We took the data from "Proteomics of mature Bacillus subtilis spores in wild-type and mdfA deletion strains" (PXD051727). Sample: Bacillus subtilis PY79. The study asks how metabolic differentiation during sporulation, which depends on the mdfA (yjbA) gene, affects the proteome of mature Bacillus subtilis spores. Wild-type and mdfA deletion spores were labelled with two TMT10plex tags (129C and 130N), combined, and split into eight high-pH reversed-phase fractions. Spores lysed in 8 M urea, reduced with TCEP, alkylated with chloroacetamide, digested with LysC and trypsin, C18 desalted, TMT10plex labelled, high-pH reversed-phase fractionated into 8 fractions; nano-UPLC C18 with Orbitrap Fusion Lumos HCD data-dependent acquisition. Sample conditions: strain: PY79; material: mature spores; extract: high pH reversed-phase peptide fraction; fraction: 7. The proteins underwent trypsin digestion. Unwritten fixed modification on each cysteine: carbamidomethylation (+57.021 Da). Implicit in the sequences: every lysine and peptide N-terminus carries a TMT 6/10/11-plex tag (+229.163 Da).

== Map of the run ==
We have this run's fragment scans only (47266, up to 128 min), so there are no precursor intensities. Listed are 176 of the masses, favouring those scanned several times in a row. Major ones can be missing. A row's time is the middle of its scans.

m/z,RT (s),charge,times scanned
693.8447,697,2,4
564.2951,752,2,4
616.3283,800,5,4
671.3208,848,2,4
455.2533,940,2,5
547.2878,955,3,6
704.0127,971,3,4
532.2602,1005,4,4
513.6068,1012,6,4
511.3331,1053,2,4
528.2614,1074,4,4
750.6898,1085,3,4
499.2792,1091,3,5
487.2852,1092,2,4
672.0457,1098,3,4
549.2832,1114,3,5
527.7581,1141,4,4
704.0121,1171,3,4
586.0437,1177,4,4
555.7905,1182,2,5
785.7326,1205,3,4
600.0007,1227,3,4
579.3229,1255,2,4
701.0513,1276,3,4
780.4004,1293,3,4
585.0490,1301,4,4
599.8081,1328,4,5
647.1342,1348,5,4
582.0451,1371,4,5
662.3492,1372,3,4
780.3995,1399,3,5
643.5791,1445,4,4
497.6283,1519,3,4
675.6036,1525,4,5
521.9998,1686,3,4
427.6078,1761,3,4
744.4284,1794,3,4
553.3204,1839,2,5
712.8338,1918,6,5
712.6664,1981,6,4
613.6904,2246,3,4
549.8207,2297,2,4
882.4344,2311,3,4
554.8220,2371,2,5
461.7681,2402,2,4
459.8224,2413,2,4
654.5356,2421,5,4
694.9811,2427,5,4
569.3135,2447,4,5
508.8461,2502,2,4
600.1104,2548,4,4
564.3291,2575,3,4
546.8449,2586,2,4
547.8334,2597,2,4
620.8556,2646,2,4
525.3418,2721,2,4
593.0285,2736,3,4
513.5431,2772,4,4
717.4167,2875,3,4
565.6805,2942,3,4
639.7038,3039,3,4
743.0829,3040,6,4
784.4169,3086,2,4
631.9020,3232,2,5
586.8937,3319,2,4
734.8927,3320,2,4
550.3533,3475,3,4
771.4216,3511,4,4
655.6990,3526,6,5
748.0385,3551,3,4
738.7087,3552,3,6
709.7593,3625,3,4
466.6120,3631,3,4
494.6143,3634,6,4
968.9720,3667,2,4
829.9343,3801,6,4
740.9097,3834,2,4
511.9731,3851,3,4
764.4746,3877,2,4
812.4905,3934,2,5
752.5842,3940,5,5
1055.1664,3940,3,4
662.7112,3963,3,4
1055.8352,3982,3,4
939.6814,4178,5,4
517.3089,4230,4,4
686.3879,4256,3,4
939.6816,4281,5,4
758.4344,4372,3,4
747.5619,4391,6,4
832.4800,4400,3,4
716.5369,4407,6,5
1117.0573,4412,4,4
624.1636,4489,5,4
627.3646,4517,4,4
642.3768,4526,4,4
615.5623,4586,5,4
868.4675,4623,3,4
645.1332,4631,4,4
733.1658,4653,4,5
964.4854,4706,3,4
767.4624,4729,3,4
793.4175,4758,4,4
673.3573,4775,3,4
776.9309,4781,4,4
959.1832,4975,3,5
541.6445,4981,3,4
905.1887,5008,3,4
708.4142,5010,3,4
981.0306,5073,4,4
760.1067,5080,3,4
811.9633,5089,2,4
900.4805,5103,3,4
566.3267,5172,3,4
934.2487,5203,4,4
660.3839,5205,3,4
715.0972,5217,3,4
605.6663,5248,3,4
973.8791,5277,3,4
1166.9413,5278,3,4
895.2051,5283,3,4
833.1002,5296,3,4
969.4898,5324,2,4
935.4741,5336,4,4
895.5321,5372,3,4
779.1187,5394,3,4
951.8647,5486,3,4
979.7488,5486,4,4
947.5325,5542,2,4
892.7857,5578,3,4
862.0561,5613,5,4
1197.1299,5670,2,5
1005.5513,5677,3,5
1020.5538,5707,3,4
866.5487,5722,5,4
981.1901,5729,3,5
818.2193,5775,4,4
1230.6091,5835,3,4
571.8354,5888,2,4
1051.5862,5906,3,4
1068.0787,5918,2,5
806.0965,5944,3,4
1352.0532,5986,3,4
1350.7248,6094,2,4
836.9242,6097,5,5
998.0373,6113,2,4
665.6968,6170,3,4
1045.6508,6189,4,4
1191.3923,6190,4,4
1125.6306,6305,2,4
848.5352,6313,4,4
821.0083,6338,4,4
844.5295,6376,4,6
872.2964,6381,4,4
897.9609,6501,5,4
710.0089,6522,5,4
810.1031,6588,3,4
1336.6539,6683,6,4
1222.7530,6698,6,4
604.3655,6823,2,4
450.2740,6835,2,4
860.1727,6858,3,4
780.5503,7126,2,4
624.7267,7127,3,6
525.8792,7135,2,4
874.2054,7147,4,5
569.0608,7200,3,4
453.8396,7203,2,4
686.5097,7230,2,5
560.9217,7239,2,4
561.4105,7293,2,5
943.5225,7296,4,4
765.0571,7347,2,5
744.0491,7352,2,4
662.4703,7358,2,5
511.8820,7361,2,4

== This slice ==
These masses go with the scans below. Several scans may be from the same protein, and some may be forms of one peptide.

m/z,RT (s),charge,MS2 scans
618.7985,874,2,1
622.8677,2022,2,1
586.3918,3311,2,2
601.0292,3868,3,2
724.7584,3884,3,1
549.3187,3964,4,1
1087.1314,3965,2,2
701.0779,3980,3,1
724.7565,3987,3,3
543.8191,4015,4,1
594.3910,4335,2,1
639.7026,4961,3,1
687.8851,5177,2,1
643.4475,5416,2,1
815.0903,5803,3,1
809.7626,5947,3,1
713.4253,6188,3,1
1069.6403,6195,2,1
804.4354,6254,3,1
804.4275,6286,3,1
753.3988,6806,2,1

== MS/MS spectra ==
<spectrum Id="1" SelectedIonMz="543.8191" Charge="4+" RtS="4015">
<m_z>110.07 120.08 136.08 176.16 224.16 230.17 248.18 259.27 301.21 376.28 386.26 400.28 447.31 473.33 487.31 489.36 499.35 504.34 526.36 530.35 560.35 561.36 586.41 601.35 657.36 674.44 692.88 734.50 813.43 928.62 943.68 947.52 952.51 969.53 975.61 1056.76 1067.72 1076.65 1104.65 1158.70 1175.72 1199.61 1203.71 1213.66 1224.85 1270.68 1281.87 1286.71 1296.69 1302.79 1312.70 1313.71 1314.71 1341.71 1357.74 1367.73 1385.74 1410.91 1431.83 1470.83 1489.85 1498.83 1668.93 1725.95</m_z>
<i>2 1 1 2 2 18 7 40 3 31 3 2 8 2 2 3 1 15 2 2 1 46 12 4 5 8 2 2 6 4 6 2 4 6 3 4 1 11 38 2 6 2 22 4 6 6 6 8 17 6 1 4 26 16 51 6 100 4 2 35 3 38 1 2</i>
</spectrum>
Sequence: AVSNPDRPFTAIIGGAK
How sure: 0.99
Ions assigned:
m/z 120.08: immonium F
m/z 224.16: y2++
m/z 230.17: tag ion
m/z 301.21: b1+
m/z 376.28: y1+
m/z 400.28: b2+
m/z 447.31: y2+
m/z 487.31: b3+
m/z 504.34: y3+
m/z 561.36: y4+
m/z 601.35: b4+
m/z 674.44: y5+
m/z 813.43: b6+
m/z 952.51: b7-NH3+
m/z 969.53: b7+
m/z 1213.66: b9+
m/z 1286.71: a10+
m/z 1296.69: b10-H2O+
m/z 1314.71: b10+
m/z 1357.74: a11+
m/z 1367.73: b11-H2O+
m/z 1385.74: b11+
m/z 1470.83: a12+
m/z 1498.83: b12+
m/z 1668.93: b14+
m/z 1725.95: b15+

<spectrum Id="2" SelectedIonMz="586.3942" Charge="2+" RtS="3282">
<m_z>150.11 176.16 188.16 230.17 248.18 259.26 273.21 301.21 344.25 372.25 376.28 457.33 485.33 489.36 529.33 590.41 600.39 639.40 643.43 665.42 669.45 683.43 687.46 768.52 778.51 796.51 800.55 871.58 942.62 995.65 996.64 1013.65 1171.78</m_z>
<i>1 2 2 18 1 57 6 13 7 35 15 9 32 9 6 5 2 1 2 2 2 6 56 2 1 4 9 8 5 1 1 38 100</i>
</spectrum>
Sequence: AALPTIK
How sure: 0.99
Ions assigned:
m/z 230.17: tag ion
m/z 273.21: a1+
m/z 301.21: b1+
m/z 344.25: a2+
m/z 372.25: b2+
m/z 376.28: y1+
m/z 457.33: a3+
m/z 485.33: b3+
m/z 489.36: y2+
m/z 590.41: y3+
m/z 665.42: b5-H2O+
m/z 669.45: y4-H2O+
m/z 683.43: b5+
m/z 687.46: y4+
m/z 768.52: a6+
m/z 778.51: b6-H2O+
m/z 796.51: b6+
m/z 800.55: y5+
m/z 871.58: y6+
m/z 1171.78: precursor+

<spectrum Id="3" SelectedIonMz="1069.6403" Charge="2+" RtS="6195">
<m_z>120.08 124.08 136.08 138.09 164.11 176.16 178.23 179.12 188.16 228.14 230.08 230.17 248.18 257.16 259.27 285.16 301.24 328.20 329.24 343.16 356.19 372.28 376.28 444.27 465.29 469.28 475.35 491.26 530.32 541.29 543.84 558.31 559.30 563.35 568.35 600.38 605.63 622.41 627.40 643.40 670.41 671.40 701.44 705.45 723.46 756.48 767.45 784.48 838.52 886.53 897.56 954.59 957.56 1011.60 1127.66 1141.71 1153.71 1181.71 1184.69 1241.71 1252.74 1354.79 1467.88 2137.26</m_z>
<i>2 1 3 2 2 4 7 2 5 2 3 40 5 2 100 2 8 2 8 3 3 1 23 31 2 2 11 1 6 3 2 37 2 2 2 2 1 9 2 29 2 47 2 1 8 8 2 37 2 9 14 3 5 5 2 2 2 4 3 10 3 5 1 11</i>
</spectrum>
Sequence: VDNLIIGGGLAYTFVK
How sure: 0.90
Ions assigned:
m/z 120.08: immonium F
m/z 136.08: immonium Y
m/z 228.14: internal NL
m/z 230.08: internal DN
m/z 230.17: tag ion
m/z 285.16: internal IGGG
m/z 301.24: a1+
m/z 329.24: b1+
m/z 343.16: internal DNL
m/z 376.28: y1+
m/z 444.27: b2+
m/z 475.35: y2+
m/z 530.32: a3+
m/z 541.29: b3-NH3+
m/z 558.31: b3+
m/z 622.41: y3+
m/z 643.40: a4+
m/z 671.40: b4+
m/z 705.45: y4-H2O+
m/z 723.46: y4+
m/z 756.48: a5+
m/z 767.45: b5-NH3+
m/z 784.48: b5+
m/z 886.53: y5+
m/z 897.56: b6+
m/z 954.59: b7+
m/z 957.56: y6+
m/z 1011.60: b8+
m/z 1127.66: y8+
m/z 1153.71: a10+
m/z 1181.71: b10+
m/z 1184.69: y9+
m/z 1241.71: y10+
m/z 1252.74: b11+
m/z 1354.79: y11+
m/z 1467.88: y12+

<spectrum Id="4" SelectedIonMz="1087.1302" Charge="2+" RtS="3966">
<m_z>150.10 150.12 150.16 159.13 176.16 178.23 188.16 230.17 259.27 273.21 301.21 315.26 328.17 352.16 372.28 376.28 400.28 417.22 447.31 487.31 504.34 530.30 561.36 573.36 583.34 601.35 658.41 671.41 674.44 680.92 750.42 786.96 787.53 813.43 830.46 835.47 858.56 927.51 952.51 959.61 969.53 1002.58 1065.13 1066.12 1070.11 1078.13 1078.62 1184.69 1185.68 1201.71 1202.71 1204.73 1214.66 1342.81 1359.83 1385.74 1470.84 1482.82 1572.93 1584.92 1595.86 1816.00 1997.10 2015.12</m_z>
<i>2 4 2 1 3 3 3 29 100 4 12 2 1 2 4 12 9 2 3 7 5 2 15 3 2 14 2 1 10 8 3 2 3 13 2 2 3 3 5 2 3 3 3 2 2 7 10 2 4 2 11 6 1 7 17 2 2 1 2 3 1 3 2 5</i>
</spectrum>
Sequence: AVSNPDRPFTAIIGGAK at M+1
How sure: 0.99
Ions assigned:
m/z 230.17: tag ion
m/z 273.21: a1+
m/z 301.21: b1+
m/z 372.28: a2+
m/z 376.28: y1+
m/z 400.28: b2+
m/z 417.22: internal PFTA
m/z 447.31: y2+
m/z 487.31: b3+
m/z 504.34: y3+
m/z 530.30: internal PFTAI
m/z 561.36: y4+
m/z 573.36: a4+
m/z 583.34: b4-H2O+
m/z 601.35: b4+
m/z 671.41: y11-H2O++
m/z 674.44: y5+
m/z 787.53: y6+
m/z 813.43: b6+
m/z 858.56: y7+
m/z 952.51: b7-NH3+
m/z 959.61: y8+
m/z 969.53: b7+
m/z 1078.13: precursor-NH3++
m/z 1078.62: precursor-NH3++ M+1
m/z 1342.81: y11-NH3+
m/z 1359.83: y11+
m/z 1385.74: b11+

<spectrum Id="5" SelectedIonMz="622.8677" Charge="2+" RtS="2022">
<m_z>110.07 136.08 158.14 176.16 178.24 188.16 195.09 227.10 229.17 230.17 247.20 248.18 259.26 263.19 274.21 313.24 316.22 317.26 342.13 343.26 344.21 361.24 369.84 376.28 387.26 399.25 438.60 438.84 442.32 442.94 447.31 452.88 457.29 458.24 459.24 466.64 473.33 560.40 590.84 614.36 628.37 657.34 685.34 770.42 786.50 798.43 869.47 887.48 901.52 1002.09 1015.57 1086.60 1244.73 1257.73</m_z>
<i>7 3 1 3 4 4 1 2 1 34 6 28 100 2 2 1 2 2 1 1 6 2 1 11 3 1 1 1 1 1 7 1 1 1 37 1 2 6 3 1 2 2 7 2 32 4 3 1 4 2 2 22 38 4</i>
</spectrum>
Sequence: NDPELAK
How sure: 0.99
Ions assigned:
m/z 230.17: tag ion
m/z 316.22: a1+
m/z 342.13: internal DPE
m/z 344.21: b1+
m/z 376.28: y1+
m/z 447.31: y2+
m/z 459.24: b2+
m/z 560.40: y3+
m/z 614.36: precursor-NH3++
m/z 657.34: a4+
m/z 685.34: b4+
m/z 770.42: a5+
m/z 786.50: y5+
m/z 798.43: b5+
m/z 869.47: b6+
m/z 901.52: y6+
m/z 1244.73: precursor+

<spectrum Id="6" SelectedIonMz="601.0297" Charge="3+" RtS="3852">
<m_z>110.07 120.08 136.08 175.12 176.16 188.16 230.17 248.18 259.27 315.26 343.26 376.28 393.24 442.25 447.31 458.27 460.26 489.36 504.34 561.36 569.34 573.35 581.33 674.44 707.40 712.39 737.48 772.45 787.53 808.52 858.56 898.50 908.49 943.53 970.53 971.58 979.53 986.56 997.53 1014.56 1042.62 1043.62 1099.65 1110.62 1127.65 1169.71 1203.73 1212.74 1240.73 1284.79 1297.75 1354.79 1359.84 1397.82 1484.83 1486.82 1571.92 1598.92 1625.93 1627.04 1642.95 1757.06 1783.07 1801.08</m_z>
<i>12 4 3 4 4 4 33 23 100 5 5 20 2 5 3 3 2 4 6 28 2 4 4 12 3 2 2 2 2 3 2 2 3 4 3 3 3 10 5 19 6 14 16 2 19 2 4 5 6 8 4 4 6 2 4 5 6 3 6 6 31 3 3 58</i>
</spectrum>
Compared with scan 1, the neutral mass is about 371.18 Da lighter. Shared peaks include scan 1's y1+, y2+, y3+, y4+ and y5+. Shifted by that mass: that scan's b6+ to 442.25 (b2+ here), b10+ to 943.53 (b6+ here), b11+ to 1014.56 (b7+ here), b12+ to 1127.65 (b8+ here), b14+ to 1297.75 (b10+ here).
Sequence: PDRPFTAIIGGAK
How sure: 0.99
Ions assigned:
m/z 120.08: immonium F
m/z 230.17: tag ion
m/z 376.28: y1+
m/z 442.25: b2+
m/z 447.31: y2+
m/z 504.34: y3+
m/z 561.36: y4+
m/z 581.33: b3-NH3+
m/z 674.44: y5+
m/z 787.53: y6+
m/z 858.56: y7+
m/z 943.53: b6+
m/z 986.56: a7+
m/z 997.53: b7-NH3+
m/z 1014.56: b7+
m/z 1099.65: a8+
m/z 1110.62: b8-NH3+
m/z 1127.65: b8+
m/z 1203.73: y10+
m/z 1212.74: a9+
m/z 1240.73: b9+
m/z 1297.75: b10+
m/z 1359.84: y11+
m/z 1801.08: precursor+

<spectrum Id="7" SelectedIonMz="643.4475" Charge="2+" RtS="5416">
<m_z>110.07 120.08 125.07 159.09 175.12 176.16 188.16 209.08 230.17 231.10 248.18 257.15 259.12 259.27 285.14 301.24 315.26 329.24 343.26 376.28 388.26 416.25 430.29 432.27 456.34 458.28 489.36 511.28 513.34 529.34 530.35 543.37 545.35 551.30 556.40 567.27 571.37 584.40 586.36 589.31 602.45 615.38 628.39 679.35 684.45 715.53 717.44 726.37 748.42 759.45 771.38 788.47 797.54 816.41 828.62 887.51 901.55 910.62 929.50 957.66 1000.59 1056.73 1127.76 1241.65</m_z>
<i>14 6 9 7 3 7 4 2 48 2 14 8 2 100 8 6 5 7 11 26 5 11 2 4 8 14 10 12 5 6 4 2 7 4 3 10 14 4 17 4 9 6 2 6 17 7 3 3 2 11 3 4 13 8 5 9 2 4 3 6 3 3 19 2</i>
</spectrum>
Sequence: VELLLLK
How sure: 0.99
Ions assigned:
m/z 230.17: tag ion
m/z 301.24: a1+
m/z 329.24: b1+
m/z 376.28: y1+
m/z 430.29: a2+
m/z 458.28: b2+
m/z 489.36: y2+
m/z 543.37: a3+
m/z 571.37: b3+
m/z 602.45: y3+
m/z 684.45: b4+
m/z 715.53: y4+
m/z 797.54: b5+
m/z 828.62: y5+
m/z 910.62: b6+
m/z 957.66: y6+
Probably mixed in: TTLVDQLLHQAGTFR, 3+, precursor 643.70. Ions: y1+ 175.12, b2+ 432.27, b3+ 545.35, y5+ 551.30, y6+ 679.35, b5+ 759.45, y7+ 816.41, b6+ 887.51, y8+ 929.50, b7+ 1000.59

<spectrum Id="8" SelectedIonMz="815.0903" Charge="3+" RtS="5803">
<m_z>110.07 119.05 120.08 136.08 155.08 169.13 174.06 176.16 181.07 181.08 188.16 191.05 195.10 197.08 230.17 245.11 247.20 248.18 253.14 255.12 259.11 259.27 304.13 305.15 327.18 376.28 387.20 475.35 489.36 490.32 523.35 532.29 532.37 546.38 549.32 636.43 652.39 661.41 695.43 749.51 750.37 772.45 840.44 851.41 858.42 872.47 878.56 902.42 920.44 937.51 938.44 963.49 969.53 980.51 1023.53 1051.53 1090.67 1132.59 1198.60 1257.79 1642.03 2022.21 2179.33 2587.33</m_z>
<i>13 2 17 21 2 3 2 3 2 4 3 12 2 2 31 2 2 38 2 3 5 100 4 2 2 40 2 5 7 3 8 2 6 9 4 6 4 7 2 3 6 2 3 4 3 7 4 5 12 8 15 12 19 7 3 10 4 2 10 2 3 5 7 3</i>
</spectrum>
Sequence: ASSGW(diox)TSIFIYPGYEFK
How sure: 0.90
Ions assigned:
m/z 120.08: immonium F
m/z 136.08: immonium Y
m/z 230.17: tag ion
m/z 376.28: y1+
m/z 523.35: y2+
m/z 532.29: b4+
m/z 652.39: y3+
m/z 750.37: b5+
m/z 851.41: b6+
m/z 872.47: y5+
m/z 920.44: b7-H2O+
m/z 938.44: b7+
m/z 969.53: y6+
m/z 1023.53: a8+
m/z 1051.53: b8+
m/z 1132.59: y7+
m/z 1198.60: b9+

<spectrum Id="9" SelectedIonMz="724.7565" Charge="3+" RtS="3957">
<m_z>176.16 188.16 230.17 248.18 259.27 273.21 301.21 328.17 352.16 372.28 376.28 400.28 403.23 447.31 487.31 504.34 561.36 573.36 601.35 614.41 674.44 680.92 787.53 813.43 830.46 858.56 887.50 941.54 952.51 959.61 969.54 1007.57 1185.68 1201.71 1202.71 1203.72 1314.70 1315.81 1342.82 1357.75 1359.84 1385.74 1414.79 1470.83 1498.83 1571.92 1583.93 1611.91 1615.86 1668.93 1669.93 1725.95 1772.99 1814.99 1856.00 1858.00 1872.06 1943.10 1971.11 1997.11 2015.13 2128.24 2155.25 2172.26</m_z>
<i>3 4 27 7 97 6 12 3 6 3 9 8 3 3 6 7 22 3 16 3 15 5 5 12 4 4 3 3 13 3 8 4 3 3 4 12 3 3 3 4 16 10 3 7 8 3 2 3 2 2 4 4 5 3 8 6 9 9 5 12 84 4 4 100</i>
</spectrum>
The same neutral mass as scan 1, at another charge. Recurring here: scan 1's b12+, b14+, b15+, y1+, y2+, y3+, y4+ and y5+.
Sequence: AVSNPDRPFTAIIGGAK
How sure: 0.99
Ions assigned:
m/z 230.17: tag ion
m/z 273.21: a1+
m/z 301.21: b1+
m/z 372.28: a2+
m/z 376.28: y1+
m/z 400.28: b2+
m/z 447.31: y2+
m/z 487.31: b3+
m/z 504.34: y3+
m/z 561.36: y4+
m/z 573.36: a4+
m/z 601.35: b4+
m/z 674.44: y5+
m/z 787.53: y6+
m/z 813.43: b6+
m/z 858.56: y7+
m/z 941.54: a7+
m/z 952.51: b7-NH3+
m/z 959.61: y8+
m/z 969.54: b7+
m/z 1314.70: b10+
m/z 1342.82: y11-NH3+
m/z 1357.75: a11+
m/z 1359.84: y11+
m/z 1385.74: b11+
m/z 1470.83: a12+
m/z 1498.83: b12+
m/z 1571.92: y13+
m/z 1583.93: a13+
m/z 1611.91: b13+
m/z 1668.93: b14+
m/z 1669.93: b14+ M+1
m/z 1725.95: b15+
m/z 1772.99: y15+
m/z 1872.06: y16+
m/z 2172.26: precursor+

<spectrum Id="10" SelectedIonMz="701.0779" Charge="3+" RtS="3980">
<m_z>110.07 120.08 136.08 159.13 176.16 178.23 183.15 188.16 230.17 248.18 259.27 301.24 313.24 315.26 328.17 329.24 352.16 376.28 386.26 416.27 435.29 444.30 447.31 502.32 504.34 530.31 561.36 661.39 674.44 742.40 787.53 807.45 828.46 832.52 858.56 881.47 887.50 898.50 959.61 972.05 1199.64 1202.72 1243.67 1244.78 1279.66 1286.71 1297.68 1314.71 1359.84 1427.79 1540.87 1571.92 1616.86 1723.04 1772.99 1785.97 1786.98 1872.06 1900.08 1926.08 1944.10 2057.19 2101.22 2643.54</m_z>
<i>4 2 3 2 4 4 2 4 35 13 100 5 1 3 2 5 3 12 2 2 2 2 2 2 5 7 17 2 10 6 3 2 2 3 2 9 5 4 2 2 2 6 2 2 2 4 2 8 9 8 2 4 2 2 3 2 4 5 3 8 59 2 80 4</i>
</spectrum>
Compared with scan 1, this peptide measures about 71.04 Da lighter. The peaks in common include scan 1's y1+, y2+, y3+, y4+ and y5+. Shifted by that mass: that scan's b2+ to 329.24 (b1+ here), b3+ to 416.27 (b2+ here), b4+ to 530.31 (b3+ here), b6+ to 742.40 (b5+ here), b7+ to 898.50 (b6+ here).
Sequence: VSNPDRPFTAIIGGAK
How sure: 0.99
Ions assigned:
m/z 120.08: immonium F
m/z 230.17: tag ion
m/z 301.24: a1+
m/z 329.24: b1+
m/z 376.28: y1+
m/z 416.27: b2+
m/z 447.31: y2+
m/z 502.32: a3+
m/z 504.34: y3+
m/z 530.31: b3+
m/z 561.36: y4+
m/z 674.44: y5+
m/z 742.40: b5+
m/z 787.53: y6+
m/z 858.56: y7+
m/z 881.47: b6-NH3+
m/z 898.50: b6+
m/z 959.61: y8+
m/z 1243.67: b9+
m/z 1286.71: a10+
m/z 1297.68: b10-NH3+
m/z 1314.71: b10+
m/z 1359.84: y11+
m/z 1427.79: b11+
m/z 1540.87: b12+
m/z 1571.92: y13+
m/z 1772.99: y15+
m/z 2101.22: precursor+

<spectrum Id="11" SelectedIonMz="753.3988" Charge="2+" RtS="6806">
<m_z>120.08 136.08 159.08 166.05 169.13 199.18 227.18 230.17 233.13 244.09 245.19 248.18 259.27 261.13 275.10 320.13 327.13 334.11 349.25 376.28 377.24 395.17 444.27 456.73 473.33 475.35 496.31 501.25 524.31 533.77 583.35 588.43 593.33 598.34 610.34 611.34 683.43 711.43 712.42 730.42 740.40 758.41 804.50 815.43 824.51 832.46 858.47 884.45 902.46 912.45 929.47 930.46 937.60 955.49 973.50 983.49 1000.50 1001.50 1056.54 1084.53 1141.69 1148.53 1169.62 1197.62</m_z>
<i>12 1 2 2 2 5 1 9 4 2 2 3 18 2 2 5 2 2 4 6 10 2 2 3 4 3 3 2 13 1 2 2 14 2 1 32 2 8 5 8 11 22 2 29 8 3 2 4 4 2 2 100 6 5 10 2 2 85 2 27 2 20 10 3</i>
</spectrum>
Sequence: FFSFGDAM(ox)LII
How sure: 0.99
Ions assigned:
m/z 120.08: immonium F
m/z 227.18: y2-H2O+
m/z 230.17: tag ion
m/z 233.13: internal M(ox)L-CO
m/z 244.09: internal GDA
m/z 245.19: y2+
m/z 261.13: internal M(ox)L
m/z 320.13: internal FGD
m/z 334.11: internal DAM(ox)
m/z 349.25: a1+
m/z 377.24: b1+
m/z 496.31: a2+
m/z 524.31: b2+
m/z 583.35: a3+
m/z 593.33: b3-H2O+
m/z 611.34: b3+
m/z 730.42: a4+
m/z 740.40: b4-H2O+
m/z 758.41: b4+
m/z 815.43: b5+
m/z 902.46: a6+
m/z 912.45: b6-H2O+
m/z 930.46: b6+
m/z 973.50: a7+
m/z 983.49: b7-H2O+
m/z 1001.50: b7+
m/z 1084.53: b8-CH4SO+
m/z 1148.53: b8+
m/z 1197.62: b9-CH4SO+

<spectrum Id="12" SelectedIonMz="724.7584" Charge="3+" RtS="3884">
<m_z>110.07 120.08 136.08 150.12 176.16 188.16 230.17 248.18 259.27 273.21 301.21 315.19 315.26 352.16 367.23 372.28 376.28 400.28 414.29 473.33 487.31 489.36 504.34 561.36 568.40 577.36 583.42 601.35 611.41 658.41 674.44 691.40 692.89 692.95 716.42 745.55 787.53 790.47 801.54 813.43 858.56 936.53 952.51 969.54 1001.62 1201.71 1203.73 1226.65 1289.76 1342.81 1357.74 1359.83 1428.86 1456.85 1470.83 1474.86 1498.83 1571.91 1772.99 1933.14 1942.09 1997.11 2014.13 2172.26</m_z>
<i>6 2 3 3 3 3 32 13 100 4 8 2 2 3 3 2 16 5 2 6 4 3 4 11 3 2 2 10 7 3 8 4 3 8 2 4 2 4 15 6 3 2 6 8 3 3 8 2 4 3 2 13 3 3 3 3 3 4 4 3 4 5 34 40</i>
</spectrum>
Same precursor as scan 9. Recurring here: that scan's y3+, y4+, y5+, y6+, y7+, y11+, y13+ and y15+.
Sequence: AVSNPDRPFTAIIGGAK
How sure: 0.99
Ions assigned:
m/z 120.08: immonium F
m/z 230.17: tag ion
m/z 273.21: a1+
m/z 301.21: b1+
m/z 372.28: a2+
m/z 376.28: y1+
m/z 400.28: b2+
m/z 487.31: b3+
m/z 504.34: y3+
m/z 561.36: y4+
m/z 601.35: b4+
m/z 674.44: y5+
m/z 787.53: y6+
m/z 813.43: b6+
m/z 858.56: y7+
m/z 936.53: y16++
m/z 952.51: b7-NH3+
m/z 969.54: b7+
m/z 1203.73: y10+
m/z 1342.81: y11-NH3+
m/z 1359.83: y11+
m/z 1456.85: y12-H2O+
m/z 1470.83: a12+
m/z 1474.86: y12+
m/z 1498.83: b12+
m/z 1571.91: y13+
m/z 1772.99: y15+
m/z 2172.26: precursor+

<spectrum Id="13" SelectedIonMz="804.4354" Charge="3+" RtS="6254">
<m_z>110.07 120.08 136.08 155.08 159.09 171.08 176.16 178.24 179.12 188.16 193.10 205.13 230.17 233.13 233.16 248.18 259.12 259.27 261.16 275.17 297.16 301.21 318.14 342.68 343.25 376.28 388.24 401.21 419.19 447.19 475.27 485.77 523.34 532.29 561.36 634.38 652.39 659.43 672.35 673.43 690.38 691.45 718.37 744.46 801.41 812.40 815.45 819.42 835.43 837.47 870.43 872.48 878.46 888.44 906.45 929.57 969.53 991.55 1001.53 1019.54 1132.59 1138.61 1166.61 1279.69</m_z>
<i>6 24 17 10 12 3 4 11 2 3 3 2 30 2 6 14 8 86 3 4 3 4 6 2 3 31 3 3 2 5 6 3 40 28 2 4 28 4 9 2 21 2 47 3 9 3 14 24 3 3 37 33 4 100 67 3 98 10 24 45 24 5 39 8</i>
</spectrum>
Against scan 8, this peptide measures about 31.96 Da lighter. The peaks in common include that scan's b4+, y1+, y2+, y3+, y5+, y6+ and y7+.
Sequence: ASSGWTSIFIYPGYEFK
How sure: 0.90
Ions assigned:
m/z 120.08: immonium F
m/z 136.08: immonium Y
m/z 155.08: internal PG
m/z 159.09: immonium W
m/z 230.17: tag ion
m/z 233.16: internal IF-CO
m/z 261.16: internal IF
m/z 301.21: b1+
m/z 318.14: internal YPG
m/z 376.28: y1+
m/z 388.24: b2+
m/z 447.19: internal PGYE
m/z 475.27: b3+
m/z 523.34: y2+
m/z 532.29: b4+
m/z 634.38: y3-H2O+
m/z 652.39: y3+
m/z 690.38: a5+
m/z 718.37: b5+
m/z 801.41: b6-H2O+
m/z 815.45: y4+
m/z 819.42: b6+
m/z 872.48: y5+
m/z 878.46: a7+
m/z 888.44: b7-H2O+
m/z 906.45: b7+
m/z 969.53: y6+
m/z 991.55: a8+
m/z 1001.53: b8-H2O+
m/z 1019.54: b8+
m/z 1132.59: y7+
m/z 1138.61: a9+
m/z 1166.61: b9+
m/z 1279.69: b10+

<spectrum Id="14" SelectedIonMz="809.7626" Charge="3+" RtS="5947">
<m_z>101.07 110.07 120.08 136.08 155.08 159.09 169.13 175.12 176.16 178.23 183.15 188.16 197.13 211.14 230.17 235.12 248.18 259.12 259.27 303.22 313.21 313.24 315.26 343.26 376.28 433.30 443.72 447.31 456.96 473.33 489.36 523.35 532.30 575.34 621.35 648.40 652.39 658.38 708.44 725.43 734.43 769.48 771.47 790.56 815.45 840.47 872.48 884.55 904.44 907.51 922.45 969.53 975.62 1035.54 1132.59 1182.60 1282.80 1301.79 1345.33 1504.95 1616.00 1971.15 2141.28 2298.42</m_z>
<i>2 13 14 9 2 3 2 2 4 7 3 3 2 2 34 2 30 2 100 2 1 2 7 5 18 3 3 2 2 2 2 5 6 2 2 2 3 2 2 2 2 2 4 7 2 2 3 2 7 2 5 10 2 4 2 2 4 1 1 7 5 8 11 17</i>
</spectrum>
Against scan 13, this peptide measures about 15.98 Da heavier. Recurring here: that scan's b4+, y1+, y2+, y3+, y4+, y5+, y6+ and y7+. Moved by the same mass: that scan's b7+ to 922.45, b8+ to 1035.54, b9+ to 1182.60.
Sequence: ASSGW(ox)TSIFIYPGYEFK
How sure: 0.70
Other possibilities: none of these [0.30]
Ions assigned:
m/z 120.08: immonium F
m/z 136.08: immonium Y
m/z 159.09: immonium W
m/z 230.17: tag ion
m/z 376.28: y1+
m/z 523.35: y2+
m/z 532.30: b4+
m/z 652.39: y3+
m/z 815.45: y4+
m/z 872.48: y5+
m/z 904.44: b7-H2O+
m/z 922.45: b7+
m/z 969.53: y6+
m/z 1035.54: b8+
m/z 1132.59: y7+
m/z 1182.60: b9+

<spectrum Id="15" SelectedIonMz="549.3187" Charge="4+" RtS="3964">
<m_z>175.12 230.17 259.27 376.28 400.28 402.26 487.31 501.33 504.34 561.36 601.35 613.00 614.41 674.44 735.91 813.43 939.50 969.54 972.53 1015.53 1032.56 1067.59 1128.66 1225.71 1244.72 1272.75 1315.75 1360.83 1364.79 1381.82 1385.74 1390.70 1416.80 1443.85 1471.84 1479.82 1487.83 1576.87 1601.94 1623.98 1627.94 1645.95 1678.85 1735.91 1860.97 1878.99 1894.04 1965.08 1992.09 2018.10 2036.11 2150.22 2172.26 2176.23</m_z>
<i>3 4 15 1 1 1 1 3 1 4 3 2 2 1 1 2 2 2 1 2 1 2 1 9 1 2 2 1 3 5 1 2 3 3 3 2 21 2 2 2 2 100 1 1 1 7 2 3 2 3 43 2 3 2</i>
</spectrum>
Sequence: unassigned

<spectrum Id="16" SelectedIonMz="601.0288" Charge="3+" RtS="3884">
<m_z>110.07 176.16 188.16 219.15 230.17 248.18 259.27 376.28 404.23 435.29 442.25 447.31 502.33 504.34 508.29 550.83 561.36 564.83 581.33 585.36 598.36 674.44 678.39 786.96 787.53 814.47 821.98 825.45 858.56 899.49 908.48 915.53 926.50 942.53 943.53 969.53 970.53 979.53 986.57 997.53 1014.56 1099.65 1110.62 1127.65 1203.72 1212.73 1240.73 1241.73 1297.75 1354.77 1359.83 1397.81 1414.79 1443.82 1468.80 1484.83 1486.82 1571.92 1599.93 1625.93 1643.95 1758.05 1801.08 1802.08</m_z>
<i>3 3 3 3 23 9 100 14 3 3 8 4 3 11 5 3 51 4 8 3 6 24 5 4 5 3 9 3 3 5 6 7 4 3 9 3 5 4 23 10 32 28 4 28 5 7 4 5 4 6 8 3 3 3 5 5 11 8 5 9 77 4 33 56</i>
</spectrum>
Same precursor as scan 6. Recurring here: scan 6's y2+, y3+, y4+, y5+, y6+, y7+, y10+ and y11+.
Sequence: PDRPFTAIIGGAK
How sure: 0.99
Ions assigned:
m/z 230.17: tag ion
m/z 376.28: y1+
m/z 442.25: b2+
m/z 447.31: y2+
m/z 504.34: y3+
m/z 561.36: y4+
m/z 581.33: b3-NH3+
m/z 598.36: b3+
m/z 674.44: y5+
m/z 787.53: y6+
m/z 825.45: b5-NH3+
m/z 858.56: y7+
m/z 915.53: a6+
m/z 926.50: b6-NH3+
m/z 943.53: b6+
m/z 986.57: a7+
m/z 997.53: b7-NH3+
m/z 1014.56: b7+
m/z 1099.65: a8+
m/z 1110.62: b8-NH3+
m/z 1127.65: b8+
m/z 1203.72: y10+
m/z 1212.73: a9+
m/z 1240.73: b9+
m/z 1241.73: b9+ M+1
m/z 1297.75: b10+
m/z 1354.77: b11+
m/z 1359.83: y11+
m/z 1801.08: precursor+
m/z 1802.08: precursor+ M+1

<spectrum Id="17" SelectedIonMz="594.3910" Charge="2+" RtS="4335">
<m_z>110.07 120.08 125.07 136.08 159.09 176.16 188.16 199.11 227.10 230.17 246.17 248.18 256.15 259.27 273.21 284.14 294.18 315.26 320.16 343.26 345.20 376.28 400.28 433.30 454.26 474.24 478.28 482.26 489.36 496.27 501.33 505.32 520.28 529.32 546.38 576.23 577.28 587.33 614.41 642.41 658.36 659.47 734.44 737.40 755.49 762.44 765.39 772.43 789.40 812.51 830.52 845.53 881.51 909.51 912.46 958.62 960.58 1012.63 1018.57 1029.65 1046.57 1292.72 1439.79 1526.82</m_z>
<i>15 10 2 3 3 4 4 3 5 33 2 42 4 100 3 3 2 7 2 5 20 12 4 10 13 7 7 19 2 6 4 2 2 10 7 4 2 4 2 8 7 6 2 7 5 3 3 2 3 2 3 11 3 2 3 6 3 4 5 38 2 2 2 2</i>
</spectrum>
Sequence: LGELLGK
How sure: 0.95
Ions assigned:
m/z 230.17: tag ion
m/z 315.26: a1+
m/z 343.26: b1+
m/z 376.28: y1+
m/z 400.28: b2+
m/z 433.30: y2+
m/z 501.33: a3+
m/z 529.32: b3+
m/z 546.38: y3+
m/z 614.41: a4+
m/z 642.41: b4+
m/z 659.47: y4+
m/z 755.49: b5+
m/z 812.51: b6+
m/z 845.53: y6+

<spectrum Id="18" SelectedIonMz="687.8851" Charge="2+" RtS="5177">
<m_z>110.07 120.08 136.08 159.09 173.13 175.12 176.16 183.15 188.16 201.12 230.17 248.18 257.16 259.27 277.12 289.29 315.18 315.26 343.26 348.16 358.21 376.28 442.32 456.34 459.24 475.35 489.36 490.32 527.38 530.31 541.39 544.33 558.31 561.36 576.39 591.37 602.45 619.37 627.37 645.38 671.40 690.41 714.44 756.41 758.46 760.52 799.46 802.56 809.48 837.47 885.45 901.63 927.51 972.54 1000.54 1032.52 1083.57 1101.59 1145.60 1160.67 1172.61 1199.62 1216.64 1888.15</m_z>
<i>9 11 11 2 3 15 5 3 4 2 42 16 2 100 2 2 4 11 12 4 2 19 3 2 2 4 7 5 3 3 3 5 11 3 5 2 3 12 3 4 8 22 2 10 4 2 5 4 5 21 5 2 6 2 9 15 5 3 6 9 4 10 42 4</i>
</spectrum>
Sequence: LFEAFYTVR
How sure: 0.99
Ions assigned:
m/z 120.08: immonium F
m/z 136.08: immonium Y
m/z 175.12: y1+
m/z 230.17: tag ion
m/z 257.16: y2-NH3+
m/z 315.26: a1+
m/z 343.26: b1+
m/z 348.16: internal FEA
m/z 358.21: y3-NH3+
m/z 490.32: b2+
m/z 591.37: a3+
m/z 619.37: b3+
m/z 690.41: b4+
m/z 756.41: y6+
m/z 809.48: a5+
m/z 837.47: b5+
m/z 885.45: y7+
m/z 972.54: a6+
m/z 1000.54: b6+
m/z 1032.52: y8+
m/z 1083.57: b7-H2O+
m/z 1101.59: b7+

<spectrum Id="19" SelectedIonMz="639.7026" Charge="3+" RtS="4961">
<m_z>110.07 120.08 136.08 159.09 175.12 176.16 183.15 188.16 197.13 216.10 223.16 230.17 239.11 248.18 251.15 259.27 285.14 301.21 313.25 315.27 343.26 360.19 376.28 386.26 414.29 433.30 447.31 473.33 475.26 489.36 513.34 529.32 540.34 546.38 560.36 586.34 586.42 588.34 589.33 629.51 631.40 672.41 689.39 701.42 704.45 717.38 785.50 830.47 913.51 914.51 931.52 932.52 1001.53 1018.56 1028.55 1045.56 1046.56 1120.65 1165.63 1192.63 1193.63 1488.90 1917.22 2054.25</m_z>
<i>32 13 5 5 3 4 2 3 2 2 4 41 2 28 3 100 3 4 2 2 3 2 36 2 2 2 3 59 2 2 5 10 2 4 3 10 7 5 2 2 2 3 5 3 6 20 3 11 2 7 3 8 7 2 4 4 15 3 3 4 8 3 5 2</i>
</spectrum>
Sequence: AIDGMITNFHLPK at M+2
How sure: 0.99
Ions assigned:
m/z 110.07: immonium H
m/z 120.08: immonium F
m/z 230.17: tag ion
m/z 301.21: b1+
m/z 376.28: y1+
m/z 414.29: b2+
m/z 473.33: y2+
m/z 529.32: b3+
m/z 586.34: b4+
m/z 586.42: y3+
m/z 689.39: a5+
m/z 717.38: b5+
m/z 830.47: b6+
m/z 913.51: b7-H2O+
m/z 914.51: b7-H2O+ M+1
m/z 931.52: b7+
m/z 932.52: b7+ M+1
m/z 1045.56: b8+
m/z 1046.56: b8+ M+1
m/z 1192.63: b9+
m/z 1193.63: b9+ M+1

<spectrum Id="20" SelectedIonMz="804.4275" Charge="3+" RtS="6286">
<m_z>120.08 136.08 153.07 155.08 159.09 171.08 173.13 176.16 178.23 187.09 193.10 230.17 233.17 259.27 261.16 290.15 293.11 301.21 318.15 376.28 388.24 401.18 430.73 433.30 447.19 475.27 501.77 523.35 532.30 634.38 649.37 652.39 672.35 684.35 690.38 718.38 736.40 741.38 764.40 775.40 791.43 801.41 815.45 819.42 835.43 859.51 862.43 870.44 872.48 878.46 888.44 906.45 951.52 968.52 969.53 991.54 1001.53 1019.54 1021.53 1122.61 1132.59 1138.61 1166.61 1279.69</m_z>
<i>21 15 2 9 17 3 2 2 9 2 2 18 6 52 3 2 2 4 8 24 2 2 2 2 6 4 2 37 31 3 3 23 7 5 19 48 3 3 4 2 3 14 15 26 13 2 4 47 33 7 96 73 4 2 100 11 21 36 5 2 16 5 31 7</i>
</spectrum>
The same precursor as scan 13. Shared peaks include that scan's b10+, y1+, y2+, y3+, y4+, y5+, y6+ and y7+.
Sequence: ASSGWTSIFIYPGYEFK
How sure: 0.99
Ions assigned:
m/z 120.08: immonium F
m/z 136.08: immonium Y
m/z 155.08: internal PG
m/z 159.09: immonium W
m/z 230.17: tag ion
m/z 233.17: internal IF-CO
m/z 261.16: internal IF
m/z 293.11: internal YE
m/z 301.21: b1+
m/z 318.15: internal YPG
m/z 376.28: y1+
m/z 388.24: b2+
m/z 447.19: internal PGYE
m/z 475.27: b3+
m/z 523.35: y2+
m/z 532.30: b4+
m/z 634.38: y3-H2O+
m/z 652.39: y3+
m/z 690.38: a5+
m/z 718.38: b5+
m/z 791.43: a6+
m/z 801.41: b6-H2O+
m/z 815.45: y4+
m/z 819.42: b6+
m/z 872.48: y5+
m/z 878.46: a7+
m/z 888.44: b7-H2O+
m/z 906.45: b7+
m/z 951.52: y6-H2O+
m/z 969.53: y6+
m/z 991.54: a8+
m/z 1001.53: b8-H2O+
m/z 1019.54: b8+
m/z 1132.59: y7+
m/z 1138.61: a9+
m/z 1166.61: b9+
m/z 1279.69: b10+

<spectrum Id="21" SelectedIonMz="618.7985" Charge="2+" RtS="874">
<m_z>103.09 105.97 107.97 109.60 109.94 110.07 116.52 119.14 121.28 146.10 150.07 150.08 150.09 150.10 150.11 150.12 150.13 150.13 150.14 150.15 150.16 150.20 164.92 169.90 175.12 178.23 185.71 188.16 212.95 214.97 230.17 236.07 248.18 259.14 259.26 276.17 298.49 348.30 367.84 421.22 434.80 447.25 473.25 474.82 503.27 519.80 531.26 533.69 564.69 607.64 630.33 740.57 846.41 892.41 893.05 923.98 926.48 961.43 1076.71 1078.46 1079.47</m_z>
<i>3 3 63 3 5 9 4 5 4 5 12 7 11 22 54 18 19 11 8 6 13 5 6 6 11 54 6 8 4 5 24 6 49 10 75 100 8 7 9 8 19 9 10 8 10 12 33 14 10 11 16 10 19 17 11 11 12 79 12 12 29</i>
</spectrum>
Sequence: DGEVTDDTR
How sure: 0.99
Ions assigned:
m/z 175.12: y1+
m/z 230.17: tag ion
m/z 259.14: y2-NH3+
m/z 276.17: y2+
m/z 503.27: a3+
m/z 531.26: b3+
m/z 630.33: b4+
m/z 846.41: b6+
m/z 892.41: y8+
m/z 961.43: b7+

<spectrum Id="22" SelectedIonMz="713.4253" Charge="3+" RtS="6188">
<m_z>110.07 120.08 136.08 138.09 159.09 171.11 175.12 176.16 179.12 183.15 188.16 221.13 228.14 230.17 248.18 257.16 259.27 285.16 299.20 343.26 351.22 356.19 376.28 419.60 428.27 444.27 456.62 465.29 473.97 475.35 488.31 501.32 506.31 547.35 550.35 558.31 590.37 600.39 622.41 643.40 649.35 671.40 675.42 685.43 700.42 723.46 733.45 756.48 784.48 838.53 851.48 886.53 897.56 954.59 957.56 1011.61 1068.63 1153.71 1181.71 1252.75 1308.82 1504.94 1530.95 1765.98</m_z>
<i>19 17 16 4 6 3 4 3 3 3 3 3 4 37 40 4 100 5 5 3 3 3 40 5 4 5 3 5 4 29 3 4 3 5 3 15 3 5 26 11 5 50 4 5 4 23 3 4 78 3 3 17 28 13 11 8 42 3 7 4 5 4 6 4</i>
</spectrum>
Same neutral mass as scan 3, at another charge and at about the same time. The peaks in common include that scan's b10+, b11+, y1+, y2+, y3+, y4+, y5+ and y6+.
Sequence: VDNLIIGGGLAYTFVK
How sure: 0.99
Ions assigned:
m/z 120.08: immonium F
m/z 136.08: immonium Y
m/z 171.11: internal IG
m/z 228.14: internal NL
m/z 230.17: tag ion
m/z 285.16: internal IGGG
m/z 376.28: y1+
m/z 444.27: b2+
m/z 475.35: y2+
m/z 558.31: b3+
m/z 622.41: y3+
m/z 643.40: a4+
m/z 671.40: b4+
m/z 723.46: y4+
m/z 756.48: a5+
m/z 784.48: b5+
m/z 886.53: y5+
m/z 897.56: b6+
m/z 954.59: b7+
m/z 957.56: y6+
m/z 1011.61: b8+
m/z 1068.63: b9+
m/z 1153.71: a10+
m/z 1181.71: b10+
m/z 1252.75: b11+

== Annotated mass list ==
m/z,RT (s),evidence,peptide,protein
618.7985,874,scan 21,DGEVTDDTR,pgk
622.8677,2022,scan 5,NDPELAK,pgk
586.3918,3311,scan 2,AALPTIK,pgk
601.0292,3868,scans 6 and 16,PDRPFTAIIGGAK,pgk
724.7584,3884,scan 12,AVSNPDRPFTAIIGGAK,pgk
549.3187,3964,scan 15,unlabelled,-
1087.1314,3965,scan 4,AVSNPDRPFTAIIGGAK at M+1,pgk
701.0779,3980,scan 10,VSNPDRPFTAIIGGAK,pgk
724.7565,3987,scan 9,AVSNPDRPFTAIIGGAK,pgk
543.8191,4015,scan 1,AVSNPDRPFTAIIGGAK,pgk
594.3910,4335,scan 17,LGELLGK,pgk (or a close relative)
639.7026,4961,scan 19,AIDGMITNFHLPK at M+2,queA
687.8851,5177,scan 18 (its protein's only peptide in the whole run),LFEAFYTVR,spsD (rests on one peptide)
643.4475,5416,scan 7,VELLLLK,queA
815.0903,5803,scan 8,ASSGW(diox)TSIFIYPGYEFK,queA
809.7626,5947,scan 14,ASSGW(ox)TSIFIYPGYEFK (uncertain),"queA, if the peptide is right"
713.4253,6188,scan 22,VDNLIIGGGLAYTFVK,pgk
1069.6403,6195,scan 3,VDNLIIGGGLAYTFVK,pgk
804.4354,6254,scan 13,ASSGWTSIFIYPGYEFK,queA
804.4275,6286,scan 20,ASSGWTSIFIYPGYEFK,queA
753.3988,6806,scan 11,FFSFGDAM(ox)LII,queA

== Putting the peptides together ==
- Scans 1, 2, 3, 4, 5, 6, 9, 10, 12, 16, 17, 21 and 22: 8 peptides of Phosphoglycerate kinase (pgk, P40924). These scans cover residues 28-36, 39-45, 80-86, 126-132, 181-197 and 212-227 of its 394 residues. 1 of the peptides could also come from a close relative.
- Scans 7, 8, 11, 13, 19 and 20: 4 peptides of S-adenosylmethionine:tRNA ribosyltransferase-isomerase (queA, O32054). These scans cover residues 79-85, 273-302 and 332-342 of its 342 residues. Scan 14 may belong here too.